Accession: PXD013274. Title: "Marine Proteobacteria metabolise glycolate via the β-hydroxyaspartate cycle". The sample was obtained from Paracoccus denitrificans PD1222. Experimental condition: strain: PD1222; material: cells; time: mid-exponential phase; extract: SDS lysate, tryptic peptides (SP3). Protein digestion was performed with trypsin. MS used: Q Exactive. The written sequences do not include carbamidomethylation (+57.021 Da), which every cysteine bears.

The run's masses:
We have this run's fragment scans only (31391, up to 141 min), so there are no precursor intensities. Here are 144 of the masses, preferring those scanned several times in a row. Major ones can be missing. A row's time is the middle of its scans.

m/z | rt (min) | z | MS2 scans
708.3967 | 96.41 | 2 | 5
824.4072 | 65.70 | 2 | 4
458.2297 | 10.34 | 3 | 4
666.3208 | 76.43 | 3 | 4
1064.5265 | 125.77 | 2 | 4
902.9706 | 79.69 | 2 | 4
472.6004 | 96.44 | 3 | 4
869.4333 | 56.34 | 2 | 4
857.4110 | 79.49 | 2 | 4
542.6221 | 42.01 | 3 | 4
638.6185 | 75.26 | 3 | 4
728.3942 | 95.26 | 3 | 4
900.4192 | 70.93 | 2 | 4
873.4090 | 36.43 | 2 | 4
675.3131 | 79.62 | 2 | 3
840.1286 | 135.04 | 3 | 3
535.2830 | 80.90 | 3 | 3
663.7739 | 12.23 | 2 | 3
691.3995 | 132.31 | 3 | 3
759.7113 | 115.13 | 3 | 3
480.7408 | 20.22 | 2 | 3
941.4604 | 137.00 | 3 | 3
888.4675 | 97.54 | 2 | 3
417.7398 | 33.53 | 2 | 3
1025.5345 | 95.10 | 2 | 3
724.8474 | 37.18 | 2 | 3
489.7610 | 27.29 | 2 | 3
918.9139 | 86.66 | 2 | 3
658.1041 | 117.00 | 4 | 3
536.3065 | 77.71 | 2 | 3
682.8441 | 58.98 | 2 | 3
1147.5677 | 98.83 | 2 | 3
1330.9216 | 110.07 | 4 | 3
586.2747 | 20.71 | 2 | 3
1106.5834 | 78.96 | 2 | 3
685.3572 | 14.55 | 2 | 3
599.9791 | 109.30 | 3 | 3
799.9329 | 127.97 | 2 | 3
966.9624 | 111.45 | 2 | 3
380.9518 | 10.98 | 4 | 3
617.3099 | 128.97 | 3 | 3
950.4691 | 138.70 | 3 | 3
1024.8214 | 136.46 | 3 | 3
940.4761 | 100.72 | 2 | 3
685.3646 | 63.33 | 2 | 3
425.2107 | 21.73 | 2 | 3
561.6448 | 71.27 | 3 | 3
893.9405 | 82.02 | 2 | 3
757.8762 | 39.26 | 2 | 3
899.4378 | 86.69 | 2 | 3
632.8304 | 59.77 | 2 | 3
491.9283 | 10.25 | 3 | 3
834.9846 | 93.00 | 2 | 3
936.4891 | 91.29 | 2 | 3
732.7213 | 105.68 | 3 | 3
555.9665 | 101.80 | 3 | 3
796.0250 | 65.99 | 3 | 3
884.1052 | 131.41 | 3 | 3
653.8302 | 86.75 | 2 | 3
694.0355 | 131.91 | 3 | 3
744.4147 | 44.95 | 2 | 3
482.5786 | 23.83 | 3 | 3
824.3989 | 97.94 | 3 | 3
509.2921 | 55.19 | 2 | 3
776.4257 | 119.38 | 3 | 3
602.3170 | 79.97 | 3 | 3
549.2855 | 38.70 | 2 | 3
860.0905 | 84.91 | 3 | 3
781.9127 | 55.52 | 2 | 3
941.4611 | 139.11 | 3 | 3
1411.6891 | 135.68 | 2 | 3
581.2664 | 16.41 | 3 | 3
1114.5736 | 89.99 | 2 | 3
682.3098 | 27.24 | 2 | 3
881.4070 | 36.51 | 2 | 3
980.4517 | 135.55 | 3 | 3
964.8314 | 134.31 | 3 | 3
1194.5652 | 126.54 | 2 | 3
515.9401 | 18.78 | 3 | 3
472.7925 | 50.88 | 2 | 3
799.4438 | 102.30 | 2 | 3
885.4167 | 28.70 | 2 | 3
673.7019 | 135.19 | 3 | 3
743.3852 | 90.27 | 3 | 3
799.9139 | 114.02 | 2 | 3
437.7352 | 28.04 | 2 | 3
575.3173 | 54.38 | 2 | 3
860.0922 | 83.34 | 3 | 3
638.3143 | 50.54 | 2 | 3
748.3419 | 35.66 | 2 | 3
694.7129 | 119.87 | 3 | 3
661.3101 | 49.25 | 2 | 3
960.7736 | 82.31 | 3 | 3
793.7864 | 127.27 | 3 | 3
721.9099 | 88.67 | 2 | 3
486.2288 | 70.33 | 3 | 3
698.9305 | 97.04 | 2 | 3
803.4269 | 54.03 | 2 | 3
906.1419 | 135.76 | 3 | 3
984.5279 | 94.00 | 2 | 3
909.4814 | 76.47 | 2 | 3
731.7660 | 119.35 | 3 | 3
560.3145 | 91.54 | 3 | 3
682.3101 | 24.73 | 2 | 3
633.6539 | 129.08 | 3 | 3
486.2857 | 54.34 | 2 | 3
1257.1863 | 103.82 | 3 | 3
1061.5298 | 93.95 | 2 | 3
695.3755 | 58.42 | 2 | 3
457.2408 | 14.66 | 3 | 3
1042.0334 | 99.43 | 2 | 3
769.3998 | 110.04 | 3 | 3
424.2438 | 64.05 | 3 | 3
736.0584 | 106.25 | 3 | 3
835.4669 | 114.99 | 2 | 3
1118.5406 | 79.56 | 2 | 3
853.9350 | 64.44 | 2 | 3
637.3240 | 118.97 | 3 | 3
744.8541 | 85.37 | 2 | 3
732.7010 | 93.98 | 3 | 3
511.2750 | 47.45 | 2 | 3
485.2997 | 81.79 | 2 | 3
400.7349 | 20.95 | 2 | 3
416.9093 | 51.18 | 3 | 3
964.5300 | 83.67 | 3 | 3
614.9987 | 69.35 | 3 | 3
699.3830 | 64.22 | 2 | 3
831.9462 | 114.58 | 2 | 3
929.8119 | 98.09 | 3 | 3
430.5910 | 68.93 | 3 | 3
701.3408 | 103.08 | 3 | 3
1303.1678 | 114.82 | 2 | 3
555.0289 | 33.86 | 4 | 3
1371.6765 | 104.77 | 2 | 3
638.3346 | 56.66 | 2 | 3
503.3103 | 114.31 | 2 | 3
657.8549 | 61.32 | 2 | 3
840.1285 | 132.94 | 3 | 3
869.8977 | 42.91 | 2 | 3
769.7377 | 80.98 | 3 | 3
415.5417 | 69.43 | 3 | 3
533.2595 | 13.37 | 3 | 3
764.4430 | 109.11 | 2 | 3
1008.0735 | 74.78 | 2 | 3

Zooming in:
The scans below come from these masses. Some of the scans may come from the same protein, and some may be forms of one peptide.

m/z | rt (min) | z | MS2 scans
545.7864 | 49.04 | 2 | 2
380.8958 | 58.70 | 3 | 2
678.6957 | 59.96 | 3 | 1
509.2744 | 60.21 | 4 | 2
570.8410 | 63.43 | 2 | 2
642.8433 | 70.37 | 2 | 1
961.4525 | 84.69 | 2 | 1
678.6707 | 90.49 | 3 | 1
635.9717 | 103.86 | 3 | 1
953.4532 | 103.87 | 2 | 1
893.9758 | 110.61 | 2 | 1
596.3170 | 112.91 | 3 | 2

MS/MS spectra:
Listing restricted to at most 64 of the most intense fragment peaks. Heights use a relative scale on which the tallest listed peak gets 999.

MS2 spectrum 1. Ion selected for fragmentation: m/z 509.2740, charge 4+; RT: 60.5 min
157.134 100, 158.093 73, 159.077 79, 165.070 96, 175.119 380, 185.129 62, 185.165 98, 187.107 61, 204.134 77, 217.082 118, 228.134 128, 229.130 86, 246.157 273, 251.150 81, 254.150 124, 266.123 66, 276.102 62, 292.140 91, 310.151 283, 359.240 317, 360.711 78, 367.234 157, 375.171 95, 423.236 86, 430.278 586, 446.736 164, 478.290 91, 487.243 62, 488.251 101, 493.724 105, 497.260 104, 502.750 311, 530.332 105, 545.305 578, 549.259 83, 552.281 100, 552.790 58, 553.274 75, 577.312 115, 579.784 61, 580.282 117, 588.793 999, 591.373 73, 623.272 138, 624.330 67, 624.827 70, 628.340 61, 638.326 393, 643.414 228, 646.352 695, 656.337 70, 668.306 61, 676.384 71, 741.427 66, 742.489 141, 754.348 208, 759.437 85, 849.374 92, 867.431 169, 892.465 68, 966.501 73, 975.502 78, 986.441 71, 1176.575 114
Sequences that fit:
1. ATHLNGRPVDDVLTDAIAR, 0.99
Assignments: {"internal AI-CO": 157.134, "y1-NH3": 158.093, "y1": 175.119, "internal AI": 185.129, "internal TD": 217.082, "internal LN": 228.134, "y2-NH3": 229.130, "y2": 246.157, "internal HL": 251.150, "b3-H2O": 292.140, "b3": 310.151, "y3": 359.240, "b4": 423.236, "y4": 430.278, "b14+++": 497.260, "y5": 545.305, "b11-H2O++": 579.784, "b11-NH3++": 580.282, "b11++": 588.793, "y6-H2O": 628.340, "b12++": 638.326, "y6": 646.352, "y7-H2O": 741.427, "y7": 759.437, "b11": 1176.575}

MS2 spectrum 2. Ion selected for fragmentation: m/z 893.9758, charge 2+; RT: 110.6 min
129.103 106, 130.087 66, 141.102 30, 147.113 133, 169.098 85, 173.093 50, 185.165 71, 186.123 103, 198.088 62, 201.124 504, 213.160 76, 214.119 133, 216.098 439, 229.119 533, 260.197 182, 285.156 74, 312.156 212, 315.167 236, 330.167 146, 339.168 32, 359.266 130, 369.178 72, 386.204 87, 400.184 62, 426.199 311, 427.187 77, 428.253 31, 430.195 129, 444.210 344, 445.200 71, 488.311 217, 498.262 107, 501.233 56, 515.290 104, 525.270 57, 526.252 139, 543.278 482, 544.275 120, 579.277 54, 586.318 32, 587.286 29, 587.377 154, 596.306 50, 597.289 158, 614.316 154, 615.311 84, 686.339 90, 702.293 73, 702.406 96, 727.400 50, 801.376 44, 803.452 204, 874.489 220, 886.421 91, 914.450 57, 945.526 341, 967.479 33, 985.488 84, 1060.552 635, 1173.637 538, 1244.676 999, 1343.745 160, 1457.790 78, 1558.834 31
Sequences that fit:
1. DITNVALDAATDVEVLK, 0.99
Assignments: {"y1-H2O": 129.103, "y1-NH3": 130.087, "y1": 147.113, "internal AT": 173.093, "internal VL-CO": 185.165, "internal NV-CO": 186.123, "internal TN-H2O": 198.088, "a2": 201.124, "internal VL": 213.160, "internal NV": 214.119, "internal TN": 216.098, "b2": 229.119, "y2": 260.197, "internal NVA": 285.156, "b3-H2O": 312.156, "internal TNV": 315.167, "b3": 330.167, "y3": 359.266, "internal TNVA": 386.204, "b4-H2O": 426.199, "b4-NH3": 427.187, "internal ITNV": 428.253, "b4": 444.210, "y4": 488.311, "b5-H2O": 525.270, "b5-NH3": 526.252, "b5": 543.278, "a6": 586.318, "y5": 587.377, "b6-H2O": 596.306, "b6-NH3": 597.289, "b6": 614.316, "y6": 702.406, "b7": 727.400, "y7": 803.452, "y8": 874.489, "y9": 945.526, "b10-NH3": 967.479, "y10": 1060.552, "y11": 1173.637, "y12": 1244.676, "y13": 1343.745, "y14": 1457.790, "y15": 1558.834}

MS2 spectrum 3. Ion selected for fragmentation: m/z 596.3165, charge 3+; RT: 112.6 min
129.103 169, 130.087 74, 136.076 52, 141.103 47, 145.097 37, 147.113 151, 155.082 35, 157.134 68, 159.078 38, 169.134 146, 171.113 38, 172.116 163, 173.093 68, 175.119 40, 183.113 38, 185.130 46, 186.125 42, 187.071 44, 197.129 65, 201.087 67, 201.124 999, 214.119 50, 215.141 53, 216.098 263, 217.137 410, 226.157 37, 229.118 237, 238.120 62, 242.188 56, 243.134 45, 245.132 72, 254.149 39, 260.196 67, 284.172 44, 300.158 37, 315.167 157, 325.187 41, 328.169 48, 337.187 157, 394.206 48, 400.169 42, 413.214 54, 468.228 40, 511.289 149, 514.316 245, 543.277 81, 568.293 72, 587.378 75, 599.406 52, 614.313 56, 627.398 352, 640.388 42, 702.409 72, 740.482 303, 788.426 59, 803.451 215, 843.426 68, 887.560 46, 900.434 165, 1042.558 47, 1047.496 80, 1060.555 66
Same neutral mass as scan 2, at another charge, but 2 min later. Recurring here: scan 2's b5, b6, y1, y2, y5, y6, y7 and y10.
Sequences that fit:
1. DITNVALDAATDVEVLK, 0.90
Assignments: {"y1-H2O": 129.103, "y1-NH3": 130.087, "y1": 147.113, "a2": 201.124, "b2": 229.118, "y2-H2O": 242.188, "y2": 260.196, "internal ALD": 300.158, "internal TNV": 315.167, "b5": 543.277, "y5": 587.378, "b6": 614.313, "y6": 702.409, "y7": 803.451, "y10-H2O": 1042.558, "y10": 1060.555}
Looks chimeric with: RIPFILFGPEFWHK, 3+, precursor 596.33. Ions: y2 284.172, b4 514.316, b5 627.398, b6 740.482, y7 900.434

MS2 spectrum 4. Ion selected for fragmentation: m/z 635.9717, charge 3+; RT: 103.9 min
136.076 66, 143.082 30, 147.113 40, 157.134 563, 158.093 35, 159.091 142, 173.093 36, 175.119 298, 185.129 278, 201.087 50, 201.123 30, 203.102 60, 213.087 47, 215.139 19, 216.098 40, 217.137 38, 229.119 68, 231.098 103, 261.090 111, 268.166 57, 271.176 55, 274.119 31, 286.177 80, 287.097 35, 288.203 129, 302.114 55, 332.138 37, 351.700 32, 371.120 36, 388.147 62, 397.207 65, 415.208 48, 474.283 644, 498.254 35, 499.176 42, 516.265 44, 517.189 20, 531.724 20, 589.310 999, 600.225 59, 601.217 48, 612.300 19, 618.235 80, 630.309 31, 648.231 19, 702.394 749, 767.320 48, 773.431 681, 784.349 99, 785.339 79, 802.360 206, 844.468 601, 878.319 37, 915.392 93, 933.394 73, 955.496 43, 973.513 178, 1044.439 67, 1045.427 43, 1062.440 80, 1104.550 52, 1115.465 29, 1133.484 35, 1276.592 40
Sequences that fit:
1. ALTETNGDMEAAIDWLR, 0.99
Assignments: {"internal AA": 143.082, "a2": 157.134, "y1-NH3": 158.093, "immonium W": 159.091, "internal EA-CO": 173.093, "y1": 175.119, "b2": 185.129, "internal EA": 201.087, "internal ID-CO": 201.123, "internal TE-CO": 203.102, "internal TE-H2O": 213.087, "internal LT": 215.139, "internal TN": 216.098, "internal ID": 229.119, "internal TE": 231.098, "internal ME": 261.090, "b3-H2O": 268.166, "y2-NH3": 271.176, "internal DW-CO": 274.119, "b3": 286.177, "internal NGD": 287.097, "y2": 288.203, "internal DW": 302.114, "y5++": 351.700, "internal TNGD": 388.147, "b4-H2O": 397.207, "y3": 474.283, "b5-H2O": 498.254, "b5": 516.265, "y4": 589.310, "b6-H2O": 612.300, "b6": 630.309, "y5": 702.394, "y6": 773.431, "b8-H2O": 784.349, "b8-NH3": 785.339, "b8": 802.360, "y7": 844.468, "b9-H2O": 915.392, "b9": 933.394, "y8-H2O": 955.496, "y8": 973.513, "b10-H2O": 1044.439, "b10": 1062.440, "y9": 1104.550, "b11-H2O": 1115.465, "b11": 1133.484, "y11": 1276.592}

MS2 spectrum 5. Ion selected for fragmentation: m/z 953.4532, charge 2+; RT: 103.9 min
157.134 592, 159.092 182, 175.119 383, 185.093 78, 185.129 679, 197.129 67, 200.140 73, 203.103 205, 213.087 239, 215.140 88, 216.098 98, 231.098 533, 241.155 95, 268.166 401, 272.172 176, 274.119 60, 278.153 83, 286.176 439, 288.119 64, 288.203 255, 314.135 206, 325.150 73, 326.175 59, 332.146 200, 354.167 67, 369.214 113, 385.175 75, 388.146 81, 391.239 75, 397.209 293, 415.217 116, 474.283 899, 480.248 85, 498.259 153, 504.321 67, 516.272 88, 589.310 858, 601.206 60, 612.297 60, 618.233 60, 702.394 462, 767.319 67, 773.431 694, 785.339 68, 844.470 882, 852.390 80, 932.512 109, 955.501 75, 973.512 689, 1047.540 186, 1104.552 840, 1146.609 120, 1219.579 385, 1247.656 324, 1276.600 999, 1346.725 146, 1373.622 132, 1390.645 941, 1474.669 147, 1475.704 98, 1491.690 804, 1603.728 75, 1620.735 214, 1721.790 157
The same neutral mass as scan 4, in a different charge state and at about the same time. Recurring here: scan 4's y3, y4, y5, y6, y7, y8, y9 and y11.
Sequences that fit:
1. ALTETNGDMEAAIDWLR, 0.99
Assignments: {"a2": 157.134, "immonium W": 159.092, "y1": 175.119, "b2": 185.129, "internal LT-H2O": 197.129, "internal TE-CO": 203.103, "internal TE-H2O": 213.087, "internal LT": 215.140, "internal TN": 216.098, "internal TE": 231.098, "b3-H2O": 268.166, "b3": 286.176, "y2": 288.203, "internal TET-H2O": 314.135, "internal TET": 332.146, "internal TNGD": 388.146, "b4-H2O": 397.209, "b4": 415.217, "y3": 474.283, "b5-H2O": 498.259, "b5": 516.272, "y4": 589.310, "b6-H2O": 612.297, "y5": 702.394, "y6": 773.431, "b8-NH3": 785.339, "y7": 844.470, "y15-H2O++": 852.390, "y8-H2O": 955.501, "y8": 973.512, "y9": 1104.552, "y10": 1219.579, "y11": 1276.600, "y12-NH3": 1373.622, "y12": 1390.645, "y13-NH3": 1474.669, "y13": 1491.690, "y14": 1620.735, "y15": 1721.790}
Looks chimeric with: WSGTEVTVDGEELLIMK, 2+, precursor 953.98. Ions: b2 274.119, y2 278.153, y3 391.239, y4 504.321, y8 932.512, y9 1047.540, y10 1146.609, y11 1247.656, y12 1346.725

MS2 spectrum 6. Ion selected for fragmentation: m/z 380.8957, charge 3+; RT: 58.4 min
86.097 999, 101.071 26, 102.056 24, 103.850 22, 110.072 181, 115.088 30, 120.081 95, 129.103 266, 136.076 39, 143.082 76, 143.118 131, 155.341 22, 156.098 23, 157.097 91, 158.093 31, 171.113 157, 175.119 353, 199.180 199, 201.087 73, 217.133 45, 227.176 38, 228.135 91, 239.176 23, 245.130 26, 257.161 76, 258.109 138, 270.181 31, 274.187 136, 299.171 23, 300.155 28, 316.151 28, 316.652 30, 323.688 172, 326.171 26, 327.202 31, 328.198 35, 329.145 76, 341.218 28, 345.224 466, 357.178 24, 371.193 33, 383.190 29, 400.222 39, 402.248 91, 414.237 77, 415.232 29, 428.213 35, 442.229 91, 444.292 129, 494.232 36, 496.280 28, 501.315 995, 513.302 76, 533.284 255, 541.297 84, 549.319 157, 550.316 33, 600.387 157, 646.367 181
Sequences that fit:
1. VAAEGLVGVAVR, 0.99
Assignments: {"immonium L/I": 86.097, "immonium E": 102.056, "internal AA-CO": 115.088, "internal VG-CO": 129.103, "internal AA": 143.082, "a2": 143.118, "internal VG": 157.097, "y1-NH3": 158.093, "b2": 171.113, "y1": 175.119, "internal AE": 201.087, "internal GVA": 228.135, "y2-NH3": 257.161, "internal AEG": 258.109, "internal GLV": 270.181, "y2": 274.187, "internal EGL": 300.155, "internal GLVG": 327.202, "y3-NH3": 328.198, "internal AAEG": 329.145, "y3": 345.224, "b4": 371.193, "a5": 400.222, "b5": 428.213, "y4": 444.292, "y5": 501.315, "a6": 513.302, "b6": 541.297, "y6": 600.387}

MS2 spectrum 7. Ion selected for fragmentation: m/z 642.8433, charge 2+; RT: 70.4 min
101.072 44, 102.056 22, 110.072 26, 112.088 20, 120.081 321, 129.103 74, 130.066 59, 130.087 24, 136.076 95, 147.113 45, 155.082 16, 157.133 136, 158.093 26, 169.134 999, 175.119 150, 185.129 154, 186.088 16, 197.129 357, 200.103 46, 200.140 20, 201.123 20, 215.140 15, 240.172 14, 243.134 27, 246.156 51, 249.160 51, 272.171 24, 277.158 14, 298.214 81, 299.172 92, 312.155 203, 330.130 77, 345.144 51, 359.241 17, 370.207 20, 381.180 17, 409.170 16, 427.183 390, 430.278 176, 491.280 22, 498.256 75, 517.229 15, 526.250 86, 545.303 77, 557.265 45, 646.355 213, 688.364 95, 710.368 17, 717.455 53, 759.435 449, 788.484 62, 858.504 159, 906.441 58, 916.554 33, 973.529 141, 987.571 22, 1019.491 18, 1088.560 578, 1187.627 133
Compared with scan 1, this peptide measures about 749.39 Da lighter. Recurring here: that scan's y1, y2, y3, y4, y5, y6 and y7. Shifted by that mass: scan 1's b11 to 427.183 (b4 here).
Sequences that fit:
1. PVDDVLTDAIAR, 0.99
Assignments: {"immonium R-NH3": 112.088, "internal AI-CO": 157.133, "y1-NH3": 158.093, "a2": 169.134, "y1": 175.119, "internal AI": 185.129, "b2": 197.129, "internal LT": 215.140, "y2": 246.156, "b3": 312.155, "internal VDD": 330.130, "y3": 359.241, "b4-H2O": 409.170, "b4": 427.183, "y4": 430.278, "a5": 498.256, "b5": 526.250, "y5": 545.303, "y6": 646.355, "y7": 759.435, "y8": 858.504, "y9": 973.529, "y10": 1088.560, "y11": 1187.627}

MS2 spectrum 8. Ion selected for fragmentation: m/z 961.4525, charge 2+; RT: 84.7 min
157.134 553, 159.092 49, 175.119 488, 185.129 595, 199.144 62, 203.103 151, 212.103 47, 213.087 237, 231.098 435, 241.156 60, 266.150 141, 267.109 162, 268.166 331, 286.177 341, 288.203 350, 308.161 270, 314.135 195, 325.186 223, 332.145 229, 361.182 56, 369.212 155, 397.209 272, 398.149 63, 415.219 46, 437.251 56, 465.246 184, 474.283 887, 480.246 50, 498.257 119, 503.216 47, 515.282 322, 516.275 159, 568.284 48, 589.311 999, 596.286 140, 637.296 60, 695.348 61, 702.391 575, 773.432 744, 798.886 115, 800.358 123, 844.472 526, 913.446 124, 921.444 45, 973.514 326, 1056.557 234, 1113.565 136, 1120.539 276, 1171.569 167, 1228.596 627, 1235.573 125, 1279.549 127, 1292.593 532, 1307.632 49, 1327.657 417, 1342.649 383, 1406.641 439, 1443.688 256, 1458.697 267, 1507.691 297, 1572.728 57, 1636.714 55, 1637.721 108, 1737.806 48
Compared with scan 4, this peptide measures about 16.00 Da heavier. Shared peaks include scan 4's y1, y2, y3, y4, y5, y6, y7 and y8. Moved by the same mass: scan 4's y9 to 1120.539, y11 to 1292.593.
Sequences that fit:
1. ALTETNGDM[Oxidation]EAAIDWLR, 0.99
Assignments: {"a2": 157.134, "immonium W": 159.092, "y1": 175.119, "b2": 185.129, "internal TE-CO": 203.103, "internal TE-H2O": 213.087, "internal TE": 231.098, "b3-H2O": 268.166, "b3": 286.177, "y2": 288.203, "internal TET-H2O": 314.135, "internal TET": 332.145, "b4-H2O": 397.209, "b4": 415.219, "y3": 474.283, "b5-H2O": 498.257, "y4": 589.311, "y5": 702.391, "y6": 773.432, "y7": 844.472, "y8": 973.514, "y9": 1120.539, "y10-CH4SO": 1171.569, "y11-CH4SO": 1228.596, "y10": 1235.573, "y11": 1292.593, "y12-CH4SO": 1342.649, "y12": 1406.641, "y13-CH4SO": 1443.688, "y13": 1507.691, "y14-CH4SO": 1572.728}

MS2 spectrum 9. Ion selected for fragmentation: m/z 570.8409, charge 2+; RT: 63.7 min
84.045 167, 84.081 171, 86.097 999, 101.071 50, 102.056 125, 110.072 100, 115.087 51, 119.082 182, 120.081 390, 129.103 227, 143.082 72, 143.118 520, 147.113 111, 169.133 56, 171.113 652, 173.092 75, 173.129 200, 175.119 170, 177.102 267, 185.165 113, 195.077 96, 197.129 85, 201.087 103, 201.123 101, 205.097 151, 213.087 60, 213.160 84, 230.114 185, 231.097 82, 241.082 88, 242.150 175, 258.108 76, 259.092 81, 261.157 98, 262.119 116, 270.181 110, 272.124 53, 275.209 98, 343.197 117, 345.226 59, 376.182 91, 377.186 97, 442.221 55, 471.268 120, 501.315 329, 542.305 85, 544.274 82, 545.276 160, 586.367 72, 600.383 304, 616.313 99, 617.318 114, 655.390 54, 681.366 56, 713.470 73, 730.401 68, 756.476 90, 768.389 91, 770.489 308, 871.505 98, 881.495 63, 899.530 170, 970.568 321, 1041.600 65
Same neutral mass as scan 6, in a different charge state, but 5 min later. Recurring here: that scan's b2, y1, y3, y5 and y6.
Sequences that fit:
1. VAAEGLVGVAVR, 0.99
Assignments: {"immonium E-H2O": 84.045, "immonium L/I": 86.097, "immonium E": 102.056, "internal AA-CO": 115.087, "internal AA": 143.082, "a2": 143.118, "b2": 171.113, "internal AE-CO": 173.092, "y1": 175.119, "internal LV-CO": 185.165, "internal AE": 201.087, "internal LV": 213.160, "b3": 242.150, "internal AEG": 258.108, "internal GLV": 270.181, "internal AAE": 272.124, "y3": 345.226, "y5": 501.315, "y6": 600.383, "y7": 713.470, "y8": 770.489, "y9": 899.530, "y10": 970.568, "y11": 1041.600}

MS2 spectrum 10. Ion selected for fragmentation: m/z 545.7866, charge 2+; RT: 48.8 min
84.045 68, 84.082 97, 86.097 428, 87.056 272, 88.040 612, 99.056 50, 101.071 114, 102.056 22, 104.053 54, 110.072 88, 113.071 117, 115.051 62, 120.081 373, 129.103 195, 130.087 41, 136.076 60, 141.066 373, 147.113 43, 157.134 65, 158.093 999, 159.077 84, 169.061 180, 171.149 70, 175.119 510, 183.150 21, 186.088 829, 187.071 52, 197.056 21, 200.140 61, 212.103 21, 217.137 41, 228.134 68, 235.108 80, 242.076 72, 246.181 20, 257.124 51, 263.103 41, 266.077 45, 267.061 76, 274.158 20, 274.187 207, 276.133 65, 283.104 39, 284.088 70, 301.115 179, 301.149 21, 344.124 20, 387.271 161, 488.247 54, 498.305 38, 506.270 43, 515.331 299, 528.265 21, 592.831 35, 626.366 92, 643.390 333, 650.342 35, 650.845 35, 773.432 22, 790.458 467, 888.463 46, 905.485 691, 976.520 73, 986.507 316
Sequences that fit:
1. NADFQQLVR, 0.99
Assignments: {"immonium Q-NH3": 84.045, "immonium L/I": 86.097, "a1": 87.056, "immonium D": 88.040, "immonium Q": 101.071, "immonium F": 120.081, "a2": 158.093, "internal AD-CO": 159.077, "b2-NH3": 169.061, "y1": 175.119, "b2": 186.088, "internal AD": 187.071, "internal DF-CO": 235.108, "internal QQ": 257.124, "internal DF": 263.103, "y2": 274.187, "internal FQ": 276.133, "b3-H2O": 283.104, "b3-NH3": 284.088, "b3": 301.115, "y3": 387.271, "y4-NH3": 498.305, "y4": 515.331, "y5-NH3": 626.366, "y5": 643.390, "y6-NH3": 773.432, "y6": 790.458, "y7-NH3": 888.463, "y7": 905.485, "y8": 976.520}

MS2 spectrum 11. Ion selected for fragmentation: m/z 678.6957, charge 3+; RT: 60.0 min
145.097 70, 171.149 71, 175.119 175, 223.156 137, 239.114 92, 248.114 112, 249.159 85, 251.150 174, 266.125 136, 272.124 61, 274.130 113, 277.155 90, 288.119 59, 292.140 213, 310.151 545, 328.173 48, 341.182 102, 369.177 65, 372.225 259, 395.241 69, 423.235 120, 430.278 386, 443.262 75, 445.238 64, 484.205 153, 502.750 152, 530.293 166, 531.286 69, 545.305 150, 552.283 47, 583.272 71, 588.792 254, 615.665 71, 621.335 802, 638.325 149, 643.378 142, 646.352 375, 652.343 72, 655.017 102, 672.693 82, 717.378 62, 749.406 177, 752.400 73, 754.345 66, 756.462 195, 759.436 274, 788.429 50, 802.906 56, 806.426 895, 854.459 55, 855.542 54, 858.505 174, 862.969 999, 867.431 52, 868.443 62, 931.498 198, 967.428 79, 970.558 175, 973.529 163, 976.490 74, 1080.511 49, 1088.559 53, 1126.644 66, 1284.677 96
The same neutral mass as scan 1, at another charge. The peaks in common include scan 1's b4, b11++, b12++, y1, y4, y5, y6 and y7.
Sequences that fit:
1. ATHLNGRPVDDVLTDAIAR, 0.99
Assignments: {"a2": 145.097, "y1": 175.119, "internal HL-CO": 223.156, "internal TH": 239.114, "internal HL": 251.150, "b3-H2O": 292.140, "b3": 310.151, "internal NGR": 328.173, "a4": 395.241, "b4": 423.235, "y4": 430.278, "y5": 545.305, "b11++": 588.792, "y17+++": 621.335, "b12++": 638.325, "y6": 646.352, "y18+++": 655.017, "precursor-H2O+++": 672.693, "y14++": 749.406, "y7": 759.436, "b15++": 802.906, "y15++": 806.426, "y16-NH3++": 854.459, "y8": 858.505, "y16++": 862.969, "y17++": 931.498, "y9": 973.529, "y10": 1088.559, "y12": 1284.677}
Looks chimeric with: ETGVDVLISAPQK, 2+, precursor 678.87. Ions: b3 288.119, y3 372.225, y4 443.262, y5 530.293, y6 643.378, y7 756.462, y9 970.558, y11 1126.644

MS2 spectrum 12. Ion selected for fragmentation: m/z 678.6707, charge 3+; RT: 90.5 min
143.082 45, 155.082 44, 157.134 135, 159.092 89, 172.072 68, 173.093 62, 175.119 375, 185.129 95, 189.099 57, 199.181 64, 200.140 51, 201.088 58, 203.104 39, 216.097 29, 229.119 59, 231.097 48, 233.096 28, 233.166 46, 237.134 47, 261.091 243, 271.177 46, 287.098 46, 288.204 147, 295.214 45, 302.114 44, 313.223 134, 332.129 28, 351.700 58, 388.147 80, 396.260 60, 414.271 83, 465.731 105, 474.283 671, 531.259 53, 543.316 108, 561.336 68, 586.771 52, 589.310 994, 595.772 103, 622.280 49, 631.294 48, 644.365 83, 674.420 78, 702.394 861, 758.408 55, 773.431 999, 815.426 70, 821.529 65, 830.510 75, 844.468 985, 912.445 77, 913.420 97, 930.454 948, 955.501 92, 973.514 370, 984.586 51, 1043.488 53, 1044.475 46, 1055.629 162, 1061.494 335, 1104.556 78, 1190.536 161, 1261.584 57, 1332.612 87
Relative to scan 4, this peptide measures about 128.10 Da heavier. Shared peaks include that scan's y3, y4, y5, y5++, y6, y7, y8 and y9. Shifted by that mass: that scan's b2 to 313.223 (b3 here), b3 to 414.271 (b4 here), b5 to 644.365 (b6 here), b6 to 758.408 (b7 here), b8 to 930.454 (b9 here).
Sequences that fit:
1. KALTETNGDMEAAIDWLR, 0.99
Assignments: {"internal AA": 143.082, "internal AL-CO": 157.134, "immonium W": 159.092, "internal NG": 172.072, "internal EA-CO": 173.093, "y1": 175.119, "internal AL": 185.129, "b2": 200.140, "internal EA": 201.088, "internal TE-CO": 203.104, "internal TN": 216.097, "internal ID": 229.119, "internal TE": 231.097, "internal ME-CO": 233.096, "internal ME": 261.091, "y2-NH3": 271.177, "internal NGD": 287.098, "y2": 288.204, "b3-H2O": 295.214, "internal DW": 302.114, "b3": 313.223, "internal MEA": 332.129, "y5++": 351.700, "internal TNGD": 388.147, "b4-H2O": 396.260, "b4": 414.271, "b9++": 465.731, "y3": 474.283, "b5": 543.316, "b11-H2O++": 586.771, "y4": 589.310, "b11++": 595.772, "b12-H2O++": 622.280, "b12++": 631.294, "b6": 644.365, "y5": 702.394, "b7": 758.408, "y6": 773.431, "b8": 815.426, "y7": 844.468, "b9-H2O": 912.445, "b9-NH3": 913.420, "b9": 930.454, "y8-H2O": 955.501, "y8": 973.514, "b10-H2O": 1043.488, "b10-NH3": 1044.475, "b10": 1061.494, "y9": 1104.556, "b11": 1190.536, "b12": 1261.584, "b13": 1332.612}

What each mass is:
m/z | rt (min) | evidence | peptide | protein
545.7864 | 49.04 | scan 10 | NADFQQLVR | tsf
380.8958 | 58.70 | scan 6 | VAAEGLVGVAVR | tsf
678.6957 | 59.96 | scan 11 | ATHLNGRPVDDVLTDAIAR | tsf
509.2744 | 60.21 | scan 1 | ATHLNGRPVDDVLTDAIAR | tsf
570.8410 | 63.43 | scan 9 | VAAEGLVGVAVR | tsf
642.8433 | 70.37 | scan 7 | PVDDVLTDAIAR | tsf
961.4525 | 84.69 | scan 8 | ALTETNGDM[Oxidation]EAAIDWLR | tsf
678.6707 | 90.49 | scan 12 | KALTETNGDMEAAIDWLR | tsf
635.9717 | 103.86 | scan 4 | ALTETNGDMEAAIDWLR | tsf
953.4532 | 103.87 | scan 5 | ALTETNGDMEAAIDWLR | tsf
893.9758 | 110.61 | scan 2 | DITNVALDAATDVEVLK | tsf
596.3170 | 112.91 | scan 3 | DITNVALDAATDVEVLK | tsf

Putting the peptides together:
- Scans 1, 2, 3, 4, 5, 6, 7, 8, 9, 10, 11 and 12: 7 peptides of Elongation factor Ts (tsf, A1B8E8). These scans cover residues 24-41, 55-66 and 85-129 of its 296 residues.